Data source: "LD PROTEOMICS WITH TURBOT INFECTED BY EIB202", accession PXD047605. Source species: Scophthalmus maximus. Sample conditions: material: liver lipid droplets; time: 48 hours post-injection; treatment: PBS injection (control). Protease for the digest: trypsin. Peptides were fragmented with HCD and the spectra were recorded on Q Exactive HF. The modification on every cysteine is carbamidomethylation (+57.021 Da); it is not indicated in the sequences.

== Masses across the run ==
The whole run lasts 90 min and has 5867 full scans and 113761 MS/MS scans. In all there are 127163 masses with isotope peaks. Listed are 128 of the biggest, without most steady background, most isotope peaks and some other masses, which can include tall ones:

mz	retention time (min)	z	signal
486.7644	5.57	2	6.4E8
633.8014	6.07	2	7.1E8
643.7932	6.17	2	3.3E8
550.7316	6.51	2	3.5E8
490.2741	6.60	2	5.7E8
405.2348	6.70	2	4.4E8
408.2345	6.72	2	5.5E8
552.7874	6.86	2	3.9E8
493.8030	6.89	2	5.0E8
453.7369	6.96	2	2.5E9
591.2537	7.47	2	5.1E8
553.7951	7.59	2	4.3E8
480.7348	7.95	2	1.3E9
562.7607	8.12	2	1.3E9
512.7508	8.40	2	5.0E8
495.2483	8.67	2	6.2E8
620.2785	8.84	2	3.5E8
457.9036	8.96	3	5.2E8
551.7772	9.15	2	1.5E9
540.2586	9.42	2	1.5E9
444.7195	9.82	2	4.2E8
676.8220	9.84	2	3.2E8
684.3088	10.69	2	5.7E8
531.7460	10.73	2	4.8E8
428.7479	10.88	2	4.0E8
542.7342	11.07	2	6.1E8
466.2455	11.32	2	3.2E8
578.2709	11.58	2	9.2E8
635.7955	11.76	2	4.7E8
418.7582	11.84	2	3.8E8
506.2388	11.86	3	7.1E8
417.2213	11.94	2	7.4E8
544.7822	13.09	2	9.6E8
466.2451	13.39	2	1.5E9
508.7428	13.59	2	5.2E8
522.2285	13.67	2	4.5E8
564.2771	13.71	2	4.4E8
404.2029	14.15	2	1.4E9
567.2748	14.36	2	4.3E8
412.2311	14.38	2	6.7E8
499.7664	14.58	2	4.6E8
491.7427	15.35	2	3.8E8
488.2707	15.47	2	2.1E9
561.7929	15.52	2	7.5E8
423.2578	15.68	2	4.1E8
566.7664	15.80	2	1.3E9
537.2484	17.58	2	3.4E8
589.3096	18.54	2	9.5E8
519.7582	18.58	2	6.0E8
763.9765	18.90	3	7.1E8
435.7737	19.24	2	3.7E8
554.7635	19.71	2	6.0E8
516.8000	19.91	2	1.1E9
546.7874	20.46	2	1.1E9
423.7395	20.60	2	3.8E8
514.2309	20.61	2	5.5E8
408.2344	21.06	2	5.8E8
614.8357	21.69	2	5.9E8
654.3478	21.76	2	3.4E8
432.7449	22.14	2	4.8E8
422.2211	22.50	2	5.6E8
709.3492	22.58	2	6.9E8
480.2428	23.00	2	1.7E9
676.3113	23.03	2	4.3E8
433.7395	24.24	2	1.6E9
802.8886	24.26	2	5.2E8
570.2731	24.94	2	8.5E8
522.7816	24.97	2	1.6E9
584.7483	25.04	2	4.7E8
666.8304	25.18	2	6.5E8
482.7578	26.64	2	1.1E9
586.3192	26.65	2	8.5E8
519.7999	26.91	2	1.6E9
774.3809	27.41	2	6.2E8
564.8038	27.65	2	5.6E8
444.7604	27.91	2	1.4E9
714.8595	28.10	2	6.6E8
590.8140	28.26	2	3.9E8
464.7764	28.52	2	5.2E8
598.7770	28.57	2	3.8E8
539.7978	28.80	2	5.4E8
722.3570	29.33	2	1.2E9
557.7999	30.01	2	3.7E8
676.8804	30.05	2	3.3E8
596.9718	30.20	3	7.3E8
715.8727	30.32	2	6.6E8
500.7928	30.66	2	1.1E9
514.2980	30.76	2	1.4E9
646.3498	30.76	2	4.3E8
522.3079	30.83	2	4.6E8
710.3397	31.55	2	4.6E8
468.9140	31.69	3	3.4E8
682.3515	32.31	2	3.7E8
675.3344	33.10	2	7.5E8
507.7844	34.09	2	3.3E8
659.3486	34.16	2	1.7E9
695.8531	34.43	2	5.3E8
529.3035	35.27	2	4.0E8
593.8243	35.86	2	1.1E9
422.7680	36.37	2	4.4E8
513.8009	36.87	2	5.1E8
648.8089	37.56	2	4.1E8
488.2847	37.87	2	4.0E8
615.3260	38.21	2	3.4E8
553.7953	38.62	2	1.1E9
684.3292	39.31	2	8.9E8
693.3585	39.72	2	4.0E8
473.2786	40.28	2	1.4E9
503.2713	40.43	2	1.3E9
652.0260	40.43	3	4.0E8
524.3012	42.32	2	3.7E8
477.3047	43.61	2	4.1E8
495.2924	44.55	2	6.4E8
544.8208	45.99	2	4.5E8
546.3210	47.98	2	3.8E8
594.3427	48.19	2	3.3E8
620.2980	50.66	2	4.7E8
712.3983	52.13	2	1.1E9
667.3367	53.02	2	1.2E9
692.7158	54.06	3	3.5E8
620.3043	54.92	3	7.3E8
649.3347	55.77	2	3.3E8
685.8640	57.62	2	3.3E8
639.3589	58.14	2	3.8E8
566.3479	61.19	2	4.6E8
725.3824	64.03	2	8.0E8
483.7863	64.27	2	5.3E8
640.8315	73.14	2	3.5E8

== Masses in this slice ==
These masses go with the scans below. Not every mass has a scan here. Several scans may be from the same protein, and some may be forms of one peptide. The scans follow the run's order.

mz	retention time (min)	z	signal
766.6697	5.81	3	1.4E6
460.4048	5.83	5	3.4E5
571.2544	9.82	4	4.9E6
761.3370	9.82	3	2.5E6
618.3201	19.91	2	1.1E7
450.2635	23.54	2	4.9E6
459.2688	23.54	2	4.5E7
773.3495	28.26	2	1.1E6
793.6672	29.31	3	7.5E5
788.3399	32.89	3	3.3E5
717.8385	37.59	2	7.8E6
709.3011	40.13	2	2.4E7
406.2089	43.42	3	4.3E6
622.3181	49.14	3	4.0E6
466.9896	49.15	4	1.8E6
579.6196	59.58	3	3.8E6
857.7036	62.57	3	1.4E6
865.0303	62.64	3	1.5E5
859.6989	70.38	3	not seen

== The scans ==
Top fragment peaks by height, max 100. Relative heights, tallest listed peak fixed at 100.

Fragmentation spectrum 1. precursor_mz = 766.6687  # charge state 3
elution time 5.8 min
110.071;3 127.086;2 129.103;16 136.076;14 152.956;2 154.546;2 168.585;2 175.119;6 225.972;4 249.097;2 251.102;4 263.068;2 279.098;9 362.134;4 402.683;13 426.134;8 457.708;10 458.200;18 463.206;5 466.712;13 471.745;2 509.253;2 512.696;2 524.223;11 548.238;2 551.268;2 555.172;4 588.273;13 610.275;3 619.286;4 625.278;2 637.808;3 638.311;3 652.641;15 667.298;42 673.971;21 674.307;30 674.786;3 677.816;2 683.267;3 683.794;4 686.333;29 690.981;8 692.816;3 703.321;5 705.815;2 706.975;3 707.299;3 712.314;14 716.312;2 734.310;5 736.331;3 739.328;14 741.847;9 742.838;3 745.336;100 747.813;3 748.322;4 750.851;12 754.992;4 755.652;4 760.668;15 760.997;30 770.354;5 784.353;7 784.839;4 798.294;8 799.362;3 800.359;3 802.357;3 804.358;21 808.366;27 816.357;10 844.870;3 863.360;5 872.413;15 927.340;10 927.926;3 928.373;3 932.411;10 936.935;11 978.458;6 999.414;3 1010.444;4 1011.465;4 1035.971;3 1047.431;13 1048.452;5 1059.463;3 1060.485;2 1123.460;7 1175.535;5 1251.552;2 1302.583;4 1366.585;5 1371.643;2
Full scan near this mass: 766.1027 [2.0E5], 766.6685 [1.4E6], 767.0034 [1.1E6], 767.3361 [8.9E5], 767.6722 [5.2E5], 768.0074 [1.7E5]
Putative peptide: YDM(+15.99)EKDEPVKDQHGFCQR
Reliability: 0.99
Explained peaks: 175.119: y1, 463.206: y3, 610.275: y4, 667.298: y5, 804.358: y6, 402.683: y6++, 932.411: y7, 466.712: y7++, 1047.431: y8, 524.223: y8++, 1175.535: y9, 588.273: y9++, 637.808: y10++, 1371.643: y11, 686.333: y11++, 750.851: y12++, 808.366: y13++, 872.413: y14++, 936.935: y15++, 1010.444: y16++, 673.971: y16+++, 712.314: y17+++, 279.098: b2, 426.134: b3, 555.172: b4, 683.267: b5, 798.294: b6, 927.340: b7, 512.696: b8++, 1123.460: b9, 1251.552: b10, 1366.585: b11, 683.794: b11++, 747.813: b12++, 816.357: b13++, 844.870: b14++, 458.200: y7-NH3++, 677.816: y11-NH3++, 741.847: y12-H2O++, 799.362: y13-H2O++, 927.926: y15-H2O++, 978.458: y16-CH4SO++, 1059.463: y17-NH3++, 362.134: b3-CH4SO, 1302.583: b11-CH4SO, 674.786: b11-H2O++, 251.102: a2, 745.336: parent-CH4SO+++, 760.668: parent-H2O+++, 760.997: parent-NH3+++, 263.068: internal-DM(+15.99), 110.071: imm H, 136.076: imm Y, 638.311: y10++ iso1, 674.307: y16+++ iso1, 748.322: b12++ iso1

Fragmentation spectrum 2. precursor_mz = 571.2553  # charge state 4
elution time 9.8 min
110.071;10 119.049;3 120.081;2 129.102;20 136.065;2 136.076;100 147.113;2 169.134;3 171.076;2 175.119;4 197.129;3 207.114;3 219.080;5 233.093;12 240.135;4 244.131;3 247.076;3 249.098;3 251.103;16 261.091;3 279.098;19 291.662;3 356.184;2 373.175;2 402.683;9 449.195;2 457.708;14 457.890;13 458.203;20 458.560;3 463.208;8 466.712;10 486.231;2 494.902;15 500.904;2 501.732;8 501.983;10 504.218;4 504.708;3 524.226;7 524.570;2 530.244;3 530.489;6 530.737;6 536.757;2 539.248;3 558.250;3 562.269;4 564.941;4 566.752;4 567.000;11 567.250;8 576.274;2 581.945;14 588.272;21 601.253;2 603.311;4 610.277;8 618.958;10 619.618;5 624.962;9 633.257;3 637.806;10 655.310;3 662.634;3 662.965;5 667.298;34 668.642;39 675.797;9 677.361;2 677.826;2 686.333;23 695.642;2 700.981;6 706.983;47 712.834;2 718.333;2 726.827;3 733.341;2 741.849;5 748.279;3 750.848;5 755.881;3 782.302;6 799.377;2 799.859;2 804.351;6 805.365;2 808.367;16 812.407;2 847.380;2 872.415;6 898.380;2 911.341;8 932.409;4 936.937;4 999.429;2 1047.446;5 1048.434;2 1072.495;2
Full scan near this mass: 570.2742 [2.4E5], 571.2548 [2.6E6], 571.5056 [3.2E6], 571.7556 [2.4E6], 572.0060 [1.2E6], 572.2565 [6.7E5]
Relative to scan 1, this peptide measures about 15.99 Da lighter. The peaks in common include scan 1's y8, y8++, y9++, y10++, y11++, y12++, y14++ and y15++. Moved by the same mass, divided by the ion's charge: scan 1's b6 to 782.302, b7 to 911.341, b8++ to 504.708, b11++ to 675.797, y16+++ to 668.642.
Putative peptide: YDMEKDEPVKDQHGFCQR
Reliability: 0.99
Explained peaks: 175.119: y1, 463.208: y3, 610.277: y4, 667.298: y5, 804.351: y6, 402.683: y6++, 932.409: y7, 466.712: y7++, 1047.446: y8, 524.226: y8++, 588.272: y9++, 637.806: y10++, 686.333: y11++, 457.890: y11+++, 750.848: y12++, 500.904: y12+++, 872.415: y14++, 581.945: y14+++, 936.937: y15++, 624.962: y15+++, 668.642: y16+++, 501.732: y16++++, 706.983: y17+++, 530.489: y17++++, 279.098: b2, 782.302: b6, 911.341: b7, 504.708: b8++, 675.797: b11++, 558.250: b14+++, 458.203: y7-NH3++, 677.826: y11-NH3++, 741.849: y12-H2O++, 799.859: y13-NH3++, 251.103: a2, 566.752: parent-H2O++++, 567.000: parent-NH3++++, 169.134: internal-PV-CO, 197.129: internal-PV, 219.080: internal-DM-CO, 244.131: internal-KD, 247.076: internal-DM, 261.091: internal-ME, 373.175: internal-EKD, 110.071: imm H, 120.081: imm F, 136.076: imm Y, 501.983: y16++++ iso1, 530.737: y17++++ iso1, 567.250: parent-NH3++++ iso1

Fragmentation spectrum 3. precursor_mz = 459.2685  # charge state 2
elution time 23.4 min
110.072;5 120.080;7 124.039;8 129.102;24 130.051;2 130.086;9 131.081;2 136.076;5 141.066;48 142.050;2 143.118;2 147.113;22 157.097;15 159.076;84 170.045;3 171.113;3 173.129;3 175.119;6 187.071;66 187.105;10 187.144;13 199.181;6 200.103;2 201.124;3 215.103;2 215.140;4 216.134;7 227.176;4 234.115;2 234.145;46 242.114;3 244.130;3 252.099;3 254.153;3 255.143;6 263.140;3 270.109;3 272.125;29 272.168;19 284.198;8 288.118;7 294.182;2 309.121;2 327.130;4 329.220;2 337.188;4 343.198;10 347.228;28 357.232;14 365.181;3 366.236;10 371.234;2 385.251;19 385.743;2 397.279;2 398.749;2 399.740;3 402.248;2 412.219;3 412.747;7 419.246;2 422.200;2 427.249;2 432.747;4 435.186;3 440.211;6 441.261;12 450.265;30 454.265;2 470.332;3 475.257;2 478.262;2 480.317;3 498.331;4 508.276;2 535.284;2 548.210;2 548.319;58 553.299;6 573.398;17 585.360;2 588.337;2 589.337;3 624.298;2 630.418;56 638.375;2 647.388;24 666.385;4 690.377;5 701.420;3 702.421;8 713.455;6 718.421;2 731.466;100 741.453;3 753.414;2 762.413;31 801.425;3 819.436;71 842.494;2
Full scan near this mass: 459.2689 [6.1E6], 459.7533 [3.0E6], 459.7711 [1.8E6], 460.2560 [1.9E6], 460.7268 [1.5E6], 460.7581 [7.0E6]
Putative peptide: GETGLLLSK
Reliability: 0.99
Explained peaks: 147.113: y1, 234.145: y2, 347.228: y3, 573.398: y5, 630.418: y6, 731.466: y7, 366.236: y7++, 187.071: b2, 288.118: b3, 129.102: y1-H2O, 130.086: y1-NH3, 216.134: y2-H2O, 329.220: y3-H2O, 713.455: y7-H2O, 357.232: y7-H2O++, 842.494: y8-H2O, 270.109: b3-H2O, 327.130: b4-H2O, 440.211: b5-H2O, 553.299: b6-H2O, 666.385: b7-H2O, 753.414: b8-H2O, 159.076: a2, 450.265: parent-H2O++, 143.118: internal-GL-CO, 171.113: internal-GL, 173.129: internal-LS-CO, 199.181: internal-LL-CO, 201.124: internal-LS, 227.176: internal-LL, 284.198: internal-GLL, 397.279: internal-GLLL
Likely co-fragmented peptide: VGDVYIPR/2 at m/z 459.75, with 157.097: b2, 175.119: y1, 272.125: b3, 548.319: y4, 647.388: y5, 762.413: y6, 819.436: y7

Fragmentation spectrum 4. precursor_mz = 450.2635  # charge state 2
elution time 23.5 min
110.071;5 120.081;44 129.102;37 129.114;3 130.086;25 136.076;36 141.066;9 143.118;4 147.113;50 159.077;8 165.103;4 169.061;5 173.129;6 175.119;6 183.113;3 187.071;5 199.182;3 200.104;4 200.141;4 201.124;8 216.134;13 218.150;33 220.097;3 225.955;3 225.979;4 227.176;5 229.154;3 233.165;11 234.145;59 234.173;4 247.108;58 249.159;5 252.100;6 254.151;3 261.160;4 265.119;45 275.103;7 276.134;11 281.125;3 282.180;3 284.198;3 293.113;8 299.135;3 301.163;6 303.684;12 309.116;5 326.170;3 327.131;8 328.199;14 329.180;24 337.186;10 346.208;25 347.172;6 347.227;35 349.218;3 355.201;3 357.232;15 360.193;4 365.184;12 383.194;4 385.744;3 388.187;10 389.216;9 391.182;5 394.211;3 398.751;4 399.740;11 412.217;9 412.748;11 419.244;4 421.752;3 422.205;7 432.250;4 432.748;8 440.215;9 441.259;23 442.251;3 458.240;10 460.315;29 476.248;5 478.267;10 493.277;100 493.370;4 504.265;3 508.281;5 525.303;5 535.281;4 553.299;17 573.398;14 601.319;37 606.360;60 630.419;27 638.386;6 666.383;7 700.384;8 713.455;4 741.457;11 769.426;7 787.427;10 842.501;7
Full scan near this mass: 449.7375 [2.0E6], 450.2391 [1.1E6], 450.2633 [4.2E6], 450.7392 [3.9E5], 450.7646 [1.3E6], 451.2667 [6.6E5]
Against scan 3, the neutral mass is about 18.01 Da lighter. Shared peaks include scan 3's b2, y1, y2, y3, y5 and y6. Moved by the same mass, divided by the ion's charge: scan 3's y7 to 713.455, y7++ to 357.232.
Putative peptide: GET(-18.01)GLLLSK
Reliability: 0.90
Explained peaks: 147.113: y1, 234.145: y2, 347.227: y3, 460.315: y4, 573.398: y5, 630.419: y6, 713.455: y7, 357.232: y7++, 842.501: y8, 421.752: y8++, 187.071: b2, 327.131: b4, 440.215: b5, 553.299: b6, 666.383: b7, 129.102: y1-H2O, 130.086: y1-NH3, 216.134: y2-H2O, 412.748: y8-H2O++, 169.061: b2-H2O, 252.100: b3-H2O, 309.116: b4-H2O, 422.205: b5-H2O, 159.077: a2, 299.135: a4, 412.217: a5, 525.303: a6, 638.386: a7, 441.259: parent-H2O++, 254.151: internal-T(-18.01)GL, 284.198: internal-GLL, 383.194: internal-ET(-18.01)GL

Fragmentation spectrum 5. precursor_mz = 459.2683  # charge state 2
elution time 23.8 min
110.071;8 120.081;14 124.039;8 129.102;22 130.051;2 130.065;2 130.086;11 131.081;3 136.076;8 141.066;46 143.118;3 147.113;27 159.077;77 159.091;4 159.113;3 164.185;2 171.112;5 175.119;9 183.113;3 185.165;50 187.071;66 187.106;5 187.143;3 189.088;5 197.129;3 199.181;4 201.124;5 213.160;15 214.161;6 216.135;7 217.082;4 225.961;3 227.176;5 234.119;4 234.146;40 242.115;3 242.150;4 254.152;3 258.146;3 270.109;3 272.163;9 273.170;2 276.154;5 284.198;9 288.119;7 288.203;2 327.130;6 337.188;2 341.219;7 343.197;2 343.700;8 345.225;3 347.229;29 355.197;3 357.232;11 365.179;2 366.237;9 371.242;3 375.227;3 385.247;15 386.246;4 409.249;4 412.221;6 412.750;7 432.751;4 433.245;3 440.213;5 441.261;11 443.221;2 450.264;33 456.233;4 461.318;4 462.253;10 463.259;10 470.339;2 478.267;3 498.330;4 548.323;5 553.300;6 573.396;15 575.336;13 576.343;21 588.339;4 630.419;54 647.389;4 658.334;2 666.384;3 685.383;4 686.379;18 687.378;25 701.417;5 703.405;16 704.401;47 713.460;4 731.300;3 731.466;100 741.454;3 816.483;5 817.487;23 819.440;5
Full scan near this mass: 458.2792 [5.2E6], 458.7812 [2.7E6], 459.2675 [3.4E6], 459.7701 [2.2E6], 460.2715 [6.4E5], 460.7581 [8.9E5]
Same precursor as scan 3 and at about the same time. The peaks in common include scan 3's b3, y1, y2, y3, y5, y6, y7 and y7++.
Putative peptide: GETGLLLSK
Reliability: 0.99
Explained peaks: 147.113: y1, 234.146: y2, 347.229: y3, 573.396: y5, 630.419: y6, 731.466: y7, 366.237: y7++, 187.071: b2, 288.119: b3, 129.102: y1-H2O, 130.086: y1-NH3, 216.135: y2-H2O, 713.460: y7-H2O, 357.232: y7-H2O++, 270.109: b3-H2O, 327.130: b4-H2O, 440.213: b5-H2O, 553.300: b6-H2O, 666.384: b7-H2O, 159.077: a2, 450.264: parent-H2O++, 143.118: internal-GL-CO, 171.112: internal-GL, 183.113: internal-LS-H2O, 199.181: internal-LL-CO, 201.124: internal-LS, 227.176: internal-LL, 284.198: internal-GLL, 385.247: internal-TGLL

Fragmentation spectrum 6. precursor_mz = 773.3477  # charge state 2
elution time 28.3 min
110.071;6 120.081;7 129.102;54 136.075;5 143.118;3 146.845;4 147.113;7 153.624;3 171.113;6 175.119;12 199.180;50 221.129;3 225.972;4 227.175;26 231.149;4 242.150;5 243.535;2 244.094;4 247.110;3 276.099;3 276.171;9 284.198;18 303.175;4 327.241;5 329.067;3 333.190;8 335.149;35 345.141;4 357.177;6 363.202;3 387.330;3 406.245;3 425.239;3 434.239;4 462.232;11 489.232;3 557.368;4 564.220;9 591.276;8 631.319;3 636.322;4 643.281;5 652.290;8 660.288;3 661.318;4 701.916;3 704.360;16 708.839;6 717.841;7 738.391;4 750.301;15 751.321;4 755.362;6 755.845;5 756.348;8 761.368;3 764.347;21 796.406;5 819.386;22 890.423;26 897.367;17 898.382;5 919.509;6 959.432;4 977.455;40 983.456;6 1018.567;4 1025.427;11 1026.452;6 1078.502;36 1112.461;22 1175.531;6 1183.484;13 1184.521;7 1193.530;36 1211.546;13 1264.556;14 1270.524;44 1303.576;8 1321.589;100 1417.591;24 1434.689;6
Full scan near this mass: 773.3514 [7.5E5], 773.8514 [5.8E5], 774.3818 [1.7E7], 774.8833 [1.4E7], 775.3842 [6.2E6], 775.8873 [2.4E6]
Putative peptide: KFSASQFWNDCR
Reliability: 0.99
Explained peaks: 175.119: y1, 335.149: y2, 564.220: y4, 750.301: y5, 897.367: y6, 1025.427: y7, 1112.461: y8, 1183.484: y9, 1270.524: y10, 1417.591: y11, 276.171: b2, 363.202: b3, 434.239: b4, 796.406: b7, 1211.546: b10, 631.319: b6-H2O, 1078.502: b9-H2O, 1193.530: b10-H2O, 406.245: a4, 764.347: parent-H2O++, 120.081: imm F

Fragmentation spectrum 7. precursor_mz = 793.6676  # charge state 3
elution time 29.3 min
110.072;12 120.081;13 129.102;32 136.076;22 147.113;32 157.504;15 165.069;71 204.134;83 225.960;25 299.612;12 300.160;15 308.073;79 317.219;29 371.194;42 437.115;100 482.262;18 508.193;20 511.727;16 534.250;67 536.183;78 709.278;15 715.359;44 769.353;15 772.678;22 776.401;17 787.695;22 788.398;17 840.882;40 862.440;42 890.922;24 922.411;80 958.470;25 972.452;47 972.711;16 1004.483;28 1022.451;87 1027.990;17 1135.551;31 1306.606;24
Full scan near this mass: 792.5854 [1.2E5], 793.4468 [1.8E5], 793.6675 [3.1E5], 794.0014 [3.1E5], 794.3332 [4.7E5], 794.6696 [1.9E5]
Putative peptide: M(+15.99)CEVYGSTEGNLCFM(+15.99)NHIGK
Reliability: 0.99
Explained peaks: 147.113: y1, 204.134: y2, 317.219: y3, 715.359: y6, 862.440: y7, 1022.451: y8, 511.727: y8++, 1135.551: y9, 1306.606: y11, 840.882: y15++, 922.411: y16++, 308.073: b2, 437.115: b3, 536.183: b4, 129.102: y1-H2O, 508.193: a4, 110.072: imm H, 120.081: imm F, 136.076: imm Y

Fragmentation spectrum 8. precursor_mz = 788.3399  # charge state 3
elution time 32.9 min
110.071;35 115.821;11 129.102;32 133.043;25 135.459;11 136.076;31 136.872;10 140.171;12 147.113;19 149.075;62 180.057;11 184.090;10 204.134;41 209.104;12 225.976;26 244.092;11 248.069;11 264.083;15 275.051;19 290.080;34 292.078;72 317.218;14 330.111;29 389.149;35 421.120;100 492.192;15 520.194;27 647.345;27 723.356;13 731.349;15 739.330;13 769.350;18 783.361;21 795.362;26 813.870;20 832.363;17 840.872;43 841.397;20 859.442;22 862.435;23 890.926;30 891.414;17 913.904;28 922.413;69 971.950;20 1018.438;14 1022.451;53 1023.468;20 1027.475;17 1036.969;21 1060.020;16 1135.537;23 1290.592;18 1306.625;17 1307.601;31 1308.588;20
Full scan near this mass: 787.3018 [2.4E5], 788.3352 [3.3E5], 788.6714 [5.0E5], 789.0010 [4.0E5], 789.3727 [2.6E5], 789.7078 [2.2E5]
Compared with scan 7, the neutral mass is about 15.98 Da lighter. Recurring here: that scan's y2, y3, y7, y8, y9, y11, y15++ and y16++. Moved by the same mass: scan 7's b4 to 520.194.
Putative peptide: MCEVYGSTEGNLCFM(+15.99)NHIGK
Reliability: 0.99
Explained peaks: 147.113: y1, 204.134: y2, 317.218: y3, 862.435: y7, 1022.451: y8, 1135.537: y9, 1306.625: y11, 840.872: y15++, 922.413: y16++, 971.950: y17++, 292.078: b2, 421.120: b3, 520.194: b4, 129.102: y1-H2O, 832.363: y15-NH3++, 913.904: y16-NH3++, 1027.475: y18-H2O++, 264.083: a2, 492.192: a4, 290.080: internal-CE, 389.149: internal-CEV, 110.071: imm H, 133.043: imm C(cam), 136.076: imm Y

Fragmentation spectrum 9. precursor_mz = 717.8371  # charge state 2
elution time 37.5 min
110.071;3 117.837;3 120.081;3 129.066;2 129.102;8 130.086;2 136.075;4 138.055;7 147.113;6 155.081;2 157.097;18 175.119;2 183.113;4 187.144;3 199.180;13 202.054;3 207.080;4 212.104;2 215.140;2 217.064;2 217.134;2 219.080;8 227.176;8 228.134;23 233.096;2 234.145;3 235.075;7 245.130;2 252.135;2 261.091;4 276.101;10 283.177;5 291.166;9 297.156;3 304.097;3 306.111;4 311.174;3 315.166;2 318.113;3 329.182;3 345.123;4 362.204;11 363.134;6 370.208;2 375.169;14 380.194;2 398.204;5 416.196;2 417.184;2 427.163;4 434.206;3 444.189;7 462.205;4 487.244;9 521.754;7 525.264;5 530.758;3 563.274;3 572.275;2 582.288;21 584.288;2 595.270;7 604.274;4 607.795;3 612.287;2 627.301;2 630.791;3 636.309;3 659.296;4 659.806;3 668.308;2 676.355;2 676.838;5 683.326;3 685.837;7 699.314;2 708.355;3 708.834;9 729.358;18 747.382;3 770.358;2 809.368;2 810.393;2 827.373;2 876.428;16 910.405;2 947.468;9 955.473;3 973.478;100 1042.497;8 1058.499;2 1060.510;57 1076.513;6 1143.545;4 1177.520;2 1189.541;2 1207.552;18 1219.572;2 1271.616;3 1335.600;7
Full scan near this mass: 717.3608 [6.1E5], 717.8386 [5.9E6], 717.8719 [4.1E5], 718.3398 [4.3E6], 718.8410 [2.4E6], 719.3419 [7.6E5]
Putative peptide: VGAM(+15.99)SPFFGYAGSK
Reliability: 0.99
Explained peaks: 147.113: y1, 234.145: y2, 291.166: y3, 362.204: y4, 525.264: y5, 582.288: y6, 729.358: y7, 876.428: y8, 973.478: y9, 487.244: y9++, 1060.510: y10, 530.758: y10++, 1207.552: y11, 604.274: y11++, 1335.600: y13, 668.308: y13++, 157.097: b2, 228.134: b3, 375.169: b4, 462.205: b5, 910.405: b9, 130.086: y1-NH3, 955.473: y9-H2O, 1042.497: y10-H2O, 521.754: y10-H2O++, 1143.545: y11-CH4SO, 1189.541: y11-H2O, 572.275: y11-CH4SO++, 595.270: y11-H2O++, 630.791: y12-H2O++, 636.309: y13-CH4SO++, 659.296: y13-H2O++, 311.174: b4-CH4SO, 398.204: b5-CH4SO, 444.189: b5-H2O, 129.102: a2, 434.206: a5, 685.837: parent-CH4SO++, 708.834: parent-H2O++, 129.066: internal-GA, 207.080: internal-M(+15.99)S-CO, 217.064: internal-M(+15.99)S-H2O, 217.134: internal-PF-CO, 219.080: internal-AM(+15.99), 235.075: internal-M(+15.99)S, 245.130: internal-PF, 276.101: internal-GAM(+15.99), 306.111: internal-AM(+15.99)S, 363.134: internal-GAM(+15.99)S, 120.081: imm F, 136.075: imm Y

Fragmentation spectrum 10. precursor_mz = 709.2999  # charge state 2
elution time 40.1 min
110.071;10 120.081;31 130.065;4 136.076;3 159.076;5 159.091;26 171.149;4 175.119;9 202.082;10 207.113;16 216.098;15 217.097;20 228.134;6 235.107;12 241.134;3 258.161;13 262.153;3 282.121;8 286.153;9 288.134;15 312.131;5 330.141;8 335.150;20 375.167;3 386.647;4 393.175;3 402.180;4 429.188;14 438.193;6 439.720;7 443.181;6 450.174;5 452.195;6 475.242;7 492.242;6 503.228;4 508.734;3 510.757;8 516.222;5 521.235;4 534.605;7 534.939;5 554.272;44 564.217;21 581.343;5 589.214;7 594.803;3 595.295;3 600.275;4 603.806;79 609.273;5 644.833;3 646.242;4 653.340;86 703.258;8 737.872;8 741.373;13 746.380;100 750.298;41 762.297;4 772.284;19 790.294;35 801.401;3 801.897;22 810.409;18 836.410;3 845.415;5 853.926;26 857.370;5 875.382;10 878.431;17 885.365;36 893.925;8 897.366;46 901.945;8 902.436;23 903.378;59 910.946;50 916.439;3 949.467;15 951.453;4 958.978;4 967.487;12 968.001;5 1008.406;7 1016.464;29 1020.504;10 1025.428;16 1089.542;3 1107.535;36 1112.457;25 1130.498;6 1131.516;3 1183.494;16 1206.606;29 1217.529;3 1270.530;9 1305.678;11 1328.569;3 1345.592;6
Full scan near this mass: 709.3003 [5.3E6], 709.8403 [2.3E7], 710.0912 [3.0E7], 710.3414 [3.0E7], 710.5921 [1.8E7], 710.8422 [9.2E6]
Compared with scan 6, the neutral mass is about 128.10 Da lighter. Shared peaks include scan 6's y2, y4, y5, y6, y7, y8, y9 and y10. Moved by the same mass: that scan's b3 to 235.107 (b2 here).
Putative peptide: FSASQFWNDCR
Reliability: 0.99
Explained peaks: 175.119: y1, 335.150: y2, 450.174: y3, 564.217: y4, 750.298: y5, 897.366: y6, 1025.428: y7, 1112.457: y8, 1183.494: y9, 1270.530: y10, 235.107: b2, 393.175: b4, 521.235: b5, 1008.406: y7-NH3, 217.097: b2-H2O, 288.134: b3-H2O, 375.167: b4-H2O, 503.228: b5-H2O, 207.113: a2, 120.081: imm F, 159.091: imm W

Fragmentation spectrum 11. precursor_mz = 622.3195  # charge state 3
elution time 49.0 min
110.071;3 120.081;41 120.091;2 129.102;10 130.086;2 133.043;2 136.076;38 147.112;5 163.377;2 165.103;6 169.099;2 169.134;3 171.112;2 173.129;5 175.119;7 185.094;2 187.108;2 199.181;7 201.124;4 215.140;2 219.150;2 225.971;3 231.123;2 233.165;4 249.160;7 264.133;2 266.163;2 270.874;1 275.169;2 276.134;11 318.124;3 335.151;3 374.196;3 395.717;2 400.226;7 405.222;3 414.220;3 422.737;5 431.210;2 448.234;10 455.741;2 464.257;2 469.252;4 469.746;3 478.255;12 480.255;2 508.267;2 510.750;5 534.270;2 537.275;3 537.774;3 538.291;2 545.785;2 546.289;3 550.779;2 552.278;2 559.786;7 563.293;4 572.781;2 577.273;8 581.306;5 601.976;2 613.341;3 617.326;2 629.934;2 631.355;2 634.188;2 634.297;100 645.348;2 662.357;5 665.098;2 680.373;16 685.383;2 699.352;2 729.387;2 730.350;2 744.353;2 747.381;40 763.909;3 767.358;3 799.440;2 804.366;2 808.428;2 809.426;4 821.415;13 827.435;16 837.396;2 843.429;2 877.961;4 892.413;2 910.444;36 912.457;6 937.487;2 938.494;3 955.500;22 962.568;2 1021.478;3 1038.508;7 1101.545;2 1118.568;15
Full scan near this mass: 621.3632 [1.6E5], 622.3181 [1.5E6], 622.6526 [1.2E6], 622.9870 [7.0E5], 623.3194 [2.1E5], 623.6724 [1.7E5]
Putative peptide: KHDVTVFQYIGELCR
Reliability: 0.99
Explained peaks: 175.119: y1, 335.151: y2, 448.234: y3, 577.273: y4, 634.297: y5, 747.381: y6, 374.196: y6++, 910.444: y7, 1038.508: y8, 266.163: b2, 480.255: b4, 581.306: b5, 680.373: b6, 827.435: b7, 414.220: b7++, 955.500: b8, 478.255: b8++, 1118.568: b9, 559.786: b9++, 318.124: y2-NH3, 431.210: y3-NH3, 730.350: y6-NH3, 1021.478: y8-NH3, 510.750: y8-H2O++, 563.293: b5-H2O, 662.357: b6-H2O, 809.426: b7-H2O, 405.222: b7-H2O++, 937.487: b8-H2O, 469.252: b8-H2O++, 469.746: b8-NH3++, 1101.545: b9-NH3, 550.779: b9-H2O++, 837.396: b14-NH3++, 171.112: internal-IG, 173.129: internal-VT-CO, 201.124: internal-VT, 276.134: internal-FQ, 552.278: internal-FQYI, 110.071: imm H, 120.081: imm F, 133.043: imm C(cam), 136.076: imm Y

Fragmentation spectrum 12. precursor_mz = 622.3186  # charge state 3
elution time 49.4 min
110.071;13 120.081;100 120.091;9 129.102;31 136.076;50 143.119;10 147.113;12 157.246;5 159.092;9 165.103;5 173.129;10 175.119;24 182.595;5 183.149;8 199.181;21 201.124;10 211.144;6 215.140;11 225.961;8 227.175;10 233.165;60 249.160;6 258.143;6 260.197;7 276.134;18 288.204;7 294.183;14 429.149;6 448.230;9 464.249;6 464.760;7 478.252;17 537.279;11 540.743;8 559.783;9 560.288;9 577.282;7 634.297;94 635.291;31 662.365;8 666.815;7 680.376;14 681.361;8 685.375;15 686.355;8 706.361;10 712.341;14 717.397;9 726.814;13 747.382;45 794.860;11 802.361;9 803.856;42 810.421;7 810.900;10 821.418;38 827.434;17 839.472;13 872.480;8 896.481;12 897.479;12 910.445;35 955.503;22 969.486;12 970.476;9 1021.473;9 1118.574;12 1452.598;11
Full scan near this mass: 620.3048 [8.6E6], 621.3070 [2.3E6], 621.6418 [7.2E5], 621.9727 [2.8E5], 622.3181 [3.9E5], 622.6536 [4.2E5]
The same precursor as scan 11 and at about the same time. Recurring here: that scan's b9, b9++, y1, y3, y4, y5, y6 and y7.
Putative peptide: KHDVTVFQYIGELCR
Reliability: 0.99
Explained peaks: 175.119: y1, 448.230: y3, 577.282: y4, 634.297: y5, 747.382: y6, 910.445: y7, 680.376: b6, 827.434: b7, 955.503: b8, 478.252: b8++, 1118.574: b9, 559.783: b9++, 1021.473: y8-NH3, 662.365: b6-H2O, 810.421: b7-NH3, 173.129: internal-VT-CO, 201.124: internal-VT, 276.134: internal-FQ, 110.071: imm H, 120.081: imm F, 136.076: imm Y, 560.288: b9++ iso1

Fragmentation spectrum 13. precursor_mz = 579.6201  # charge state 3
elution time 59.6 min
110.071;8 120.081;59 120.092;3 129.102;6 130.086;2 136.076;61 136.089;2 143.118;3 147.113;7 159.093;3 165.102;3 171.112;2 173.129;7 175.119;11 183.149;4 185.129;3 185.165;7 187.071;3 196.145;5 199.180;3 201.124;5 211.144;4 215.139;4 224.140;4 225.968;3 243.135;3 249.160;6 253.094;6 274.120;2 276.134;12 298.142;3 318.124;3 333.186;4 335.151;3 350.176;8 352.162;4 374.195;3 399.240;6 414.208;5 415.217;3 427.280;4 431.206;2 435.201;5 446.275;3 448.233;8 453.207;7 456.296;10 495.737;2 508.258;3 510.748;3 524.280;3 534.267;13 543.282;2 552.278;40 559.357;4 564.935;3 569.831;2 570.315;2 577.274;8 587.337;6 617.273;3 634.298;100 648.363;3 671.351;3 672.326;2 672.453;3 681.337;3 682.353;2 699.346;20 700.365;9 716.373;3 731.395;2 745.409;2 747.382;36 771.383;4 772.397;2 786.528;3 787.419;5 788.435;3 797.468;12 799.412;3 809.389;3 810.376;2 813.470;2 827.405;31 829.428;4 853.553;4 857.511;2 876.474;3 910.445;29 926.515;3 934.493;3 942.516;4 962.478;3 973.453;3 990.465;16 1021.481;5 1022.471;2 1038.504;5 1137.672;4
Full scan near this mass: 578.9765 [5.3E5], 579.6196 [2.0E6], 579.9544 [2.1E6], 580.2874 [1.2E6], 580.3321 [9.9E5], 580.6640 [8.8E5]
Compared with scan 12, the neutral mass is about 128.10 Da lighter. Recurring here: that scan's y1, y3, y4, y5, y6 and y7. Shifted by that mass, divided by the ion's charge: that scan's b6 to 552.278 (b5 here), b7 to 699.346 (b6 here), b8 to 827.405 (b7 here), b8++ to 414.208 (b7++ here), b9 to 990.465 (b8 here).
Putative peptide: HDVTVFQYIGELCR
Reliability: 0.99
Explained peaks: 175.119: y1, 335.151: y2, 448.233: y3, 577.274: y4, 634.298: y5, 747.382: y6, 374.195: y6++, 910.445: y7, 1038.504: y8, 253.094: b2, 352.162: b3, 453.207: b4, 552.278: b5, 699.346: b6, 350.176: b6++, 827.405: b7, 414.208: b7++, 990.465: b8, 495.737: b8++, 318.124: y2-NH3, 431.206: y3-NH3, 617.273: y5-NH3, 1021.481: y8-NH3, 510.748: y8-H2O++, 435.201: b4-H2O, 534.267: b5-H2O, 681.337: b6-H2O, 809.389: b7-H2O, 810.376: b7-NH3, 524.280: a5, 671.351: a6, 799.412: a7, 962.478: a8, 143.118: internal-IG-CO, 171.112: internal-IG, 173.129: internal-VT-CO, 187.071: internal-GE, 201.124: internal-VT, 215.139: internal-EL-CO, 243.135: internal-EL, 274.120: internal-LC, 276.134: internal-FQ, 415.217: internal-DVTV, 110.071: imm H, 120.081: imm F, 136.076: imm Y

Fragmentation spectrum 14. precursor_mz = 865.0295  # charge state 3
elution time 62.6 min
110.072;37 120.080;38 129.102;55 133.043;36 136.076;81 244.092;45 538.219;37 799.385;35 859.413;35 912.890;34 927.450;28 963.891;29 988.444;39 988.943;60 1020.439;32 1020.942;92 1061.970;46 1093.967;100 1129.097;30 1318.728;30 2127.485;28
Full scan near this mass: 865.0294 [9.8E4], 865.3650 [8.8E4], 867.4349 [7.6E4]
Putative peptide: GDAYFNTGDLM(+15.99)AEDQQGFICFR plus a sodium ion in place of a proton (+21.982 Da), site not determined
Reliability: 0.40
Explained peaks: 799.385: y6, 927.450: y7, 912.890: y15++, 1020.439: y17++, 1093.967: y18++, 244.092: b3, 1061.970: y18-CH4SO++, 120.080: imm F, 133.043: imm C(cam), 136.076: imm Y

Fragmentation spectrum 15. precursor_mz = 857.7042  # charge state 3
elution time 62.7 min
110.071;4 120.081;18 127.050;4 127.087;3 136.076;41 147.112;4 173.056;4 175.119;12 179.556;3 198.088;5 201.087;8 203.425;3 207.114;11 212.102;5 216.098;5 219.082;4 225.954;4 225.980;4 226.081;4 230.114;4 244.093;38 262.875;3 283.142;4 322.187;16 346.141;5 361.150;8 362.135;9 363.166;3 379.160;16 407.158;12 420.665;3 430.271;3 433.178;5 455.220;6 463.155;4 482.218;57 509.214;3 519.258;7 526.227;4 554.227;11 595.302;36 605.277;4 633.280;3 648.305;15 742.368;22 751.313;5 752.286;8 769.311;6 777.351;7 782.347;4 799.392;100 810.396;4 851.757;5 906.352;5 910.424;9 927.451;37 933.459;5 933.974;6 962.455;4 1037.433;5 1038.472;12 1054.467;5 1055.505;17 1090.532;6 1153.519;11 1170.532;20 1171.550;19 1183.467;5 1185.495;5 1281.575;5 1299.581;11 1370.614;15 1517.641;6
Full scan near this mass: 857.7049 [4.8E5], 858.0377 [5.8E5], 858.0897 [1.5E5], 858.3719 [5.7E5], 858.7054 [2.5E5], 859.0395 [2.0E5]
Putative peptide: GDAYFNTGDLM(+15.99)AEDQQGFICFR
Reliability: 0.99
Explained peaks: 175.119: y1, 322.187: y2, 482.218: y3, 595.302: y4, 742.368: y5, 799.392: y6, 927.451: y7, 1055.505: y8, 1170.532: y9, 1299.581: y10, 1370.614: y11, 1517.641: y12, 173.056: b2, 244.093: b3, 407.158: b4, 554.227: b5, 769.311: b7, 910.424: y7-NH3, 1038.472: y8-NH3, 1153.519: y9-NH3, 1281.575: y10-H2O, 226.081: b3-H2O, 751.313: b7-H2O, 752.286: b7-NH3, 1037.433: b10-NH3, 1183.467: b11-H2O, 216.098: a3, 379.160: a4, 526.227: a5, 201.087: internal-AE, 219.082: internal-M(+15.99)A, 363.166: internal-FNT, 433.178: internal-GDLM(+15.99), 120.081: imm F, 136.076: imm Y

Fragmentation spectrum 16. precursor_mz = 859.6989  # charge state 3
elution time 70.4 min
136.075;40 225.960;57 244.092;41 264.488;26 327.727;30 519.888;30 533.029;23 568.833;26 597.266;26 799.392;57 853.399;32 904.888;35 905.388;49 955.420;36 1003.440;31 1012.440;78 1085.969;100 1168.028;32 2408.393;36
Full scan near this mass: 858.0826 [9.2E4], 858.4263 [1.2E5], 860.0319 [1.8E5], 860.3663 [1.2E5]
Putative peptide: GDAYFNTGDLMAEDQQGFICFR with a sodium ion in place of a proton (+21.982 Da) (unlocalised)
Reliability: 0.40
Explained peaks: 799.392: y6, 904.888: y15++, 955.420: y16++, 1012.440: y17++, 1085.969: y18++, 244.092: b3, 1003.440: y17-H2O++, 136.075: imm Y, 905.388: y15++ iso1

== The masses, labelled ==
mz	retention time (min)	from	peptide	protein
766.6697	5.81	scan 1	YDM(+15.99)EKDEPVKDQHGFCQR	long-chain-fatty-acid--CoA ligase (A0A6A4SUB2)
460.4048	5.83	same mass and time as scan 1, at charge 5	YDM(+15.99)EKDEPVKDQHGFCQR	long-chain-fatty-acid--CoA ligase (A0A6A4SUB2)
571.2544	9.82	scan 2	YDMEKDEPVKDQHGFCQR	long-chain-fatty-acid--CoA ligase (A0A6A4SUB2)
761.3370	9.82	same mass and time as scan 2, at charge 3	YDMEKDEPVKDQHGFCQR	long-chain-fatty-acid--CoA ligase (A0A6A4SUB2)
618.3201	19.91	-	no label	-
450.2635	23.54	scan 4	GET(-18.01)GLLLSK	long-chain-fatty-acid--CoA ligase (A0A6A4SUB2)
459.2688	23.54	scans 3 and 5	GETGLLLSK	long-chain-fatty-acid--CoA ligase (A0A6A4SUB2)
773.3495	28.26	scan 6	KFSASQFWNDCR	long-chain-fatty-acid--CoA ligase (A0A6A4SUB2)
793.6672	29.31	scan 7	M(+15.99)CEVYGSTEGNLCFM(+15.99)NHIGK	long-chain-fatty-acid--CoA ligase (A0A6A4SUB2)
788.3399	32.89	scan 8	MCEVYGSTEGNLCFM(+15.99)NHIGK	long-chain-fatty-acid--CoA ligase (A0A6A4SUB2)
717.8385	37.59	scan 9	VGAM(+15.99)SPFFGYAGSK	long-chain-fatty-acid--CoA ligase (A0A6A4SUB2)
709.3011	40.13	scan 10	FSASQFWNDCR	long-chain-fatty-acid--CoA ligase (A0A6A4SUB2)
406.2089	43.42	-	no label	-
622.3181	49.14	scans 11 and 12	KHDVTVFQYIGELCR	long-chain-fatty-acid--CoA ligase (A0A6A4SUB2)
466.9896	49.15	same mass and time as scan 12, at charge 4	KHDVTVFQYIGELCR	long-chain-fatty-acid--CoA ligase (A0A6A4SUB2)
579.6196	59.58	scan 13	HDVTVFQYIGELCR	long-chain-fatty-acid--CoA ligase (A0A6A4SUB2)
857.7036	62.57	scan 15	GDAYFNTGDLM(+15.99)AEDQQGFICFR	long-chain-fatty-acid--CoA ligase (A0A6A4SUB2)
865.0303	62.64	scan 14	GDAYFNTGDLM(+15.99)AEDQQGFICFR with a sodium ion in place of a proton (+21.982 Da); the site is not settled (only a guess)	long-chain-fatty-acid--CoA ligase (A0A6A4SUB2), if the peptide is right
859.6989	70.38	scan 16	GDAYFNTGDLMAEDQQGFICFR with a sodium ion in place of a proton (+21.982 Da); the site is not settled (only a guess)	long-chain-fatty-acid--CoA ligase (A0A6A4SUB2), if the peptide is right

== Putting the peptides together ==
- Scans 1, 2, 3, 4, 5, 6, 7, 8, 9, 10, 11, 12, 13 and 15: 9 peptides of long-chain-fatty-acid--CoA ligase (F2P81_009300, A0A6A4SUB2). These scans cover residues 526-552, 593-612, 634-651, 655-677 and 692-713 of its 855 residues. Scans 14 and 16 may belong here too.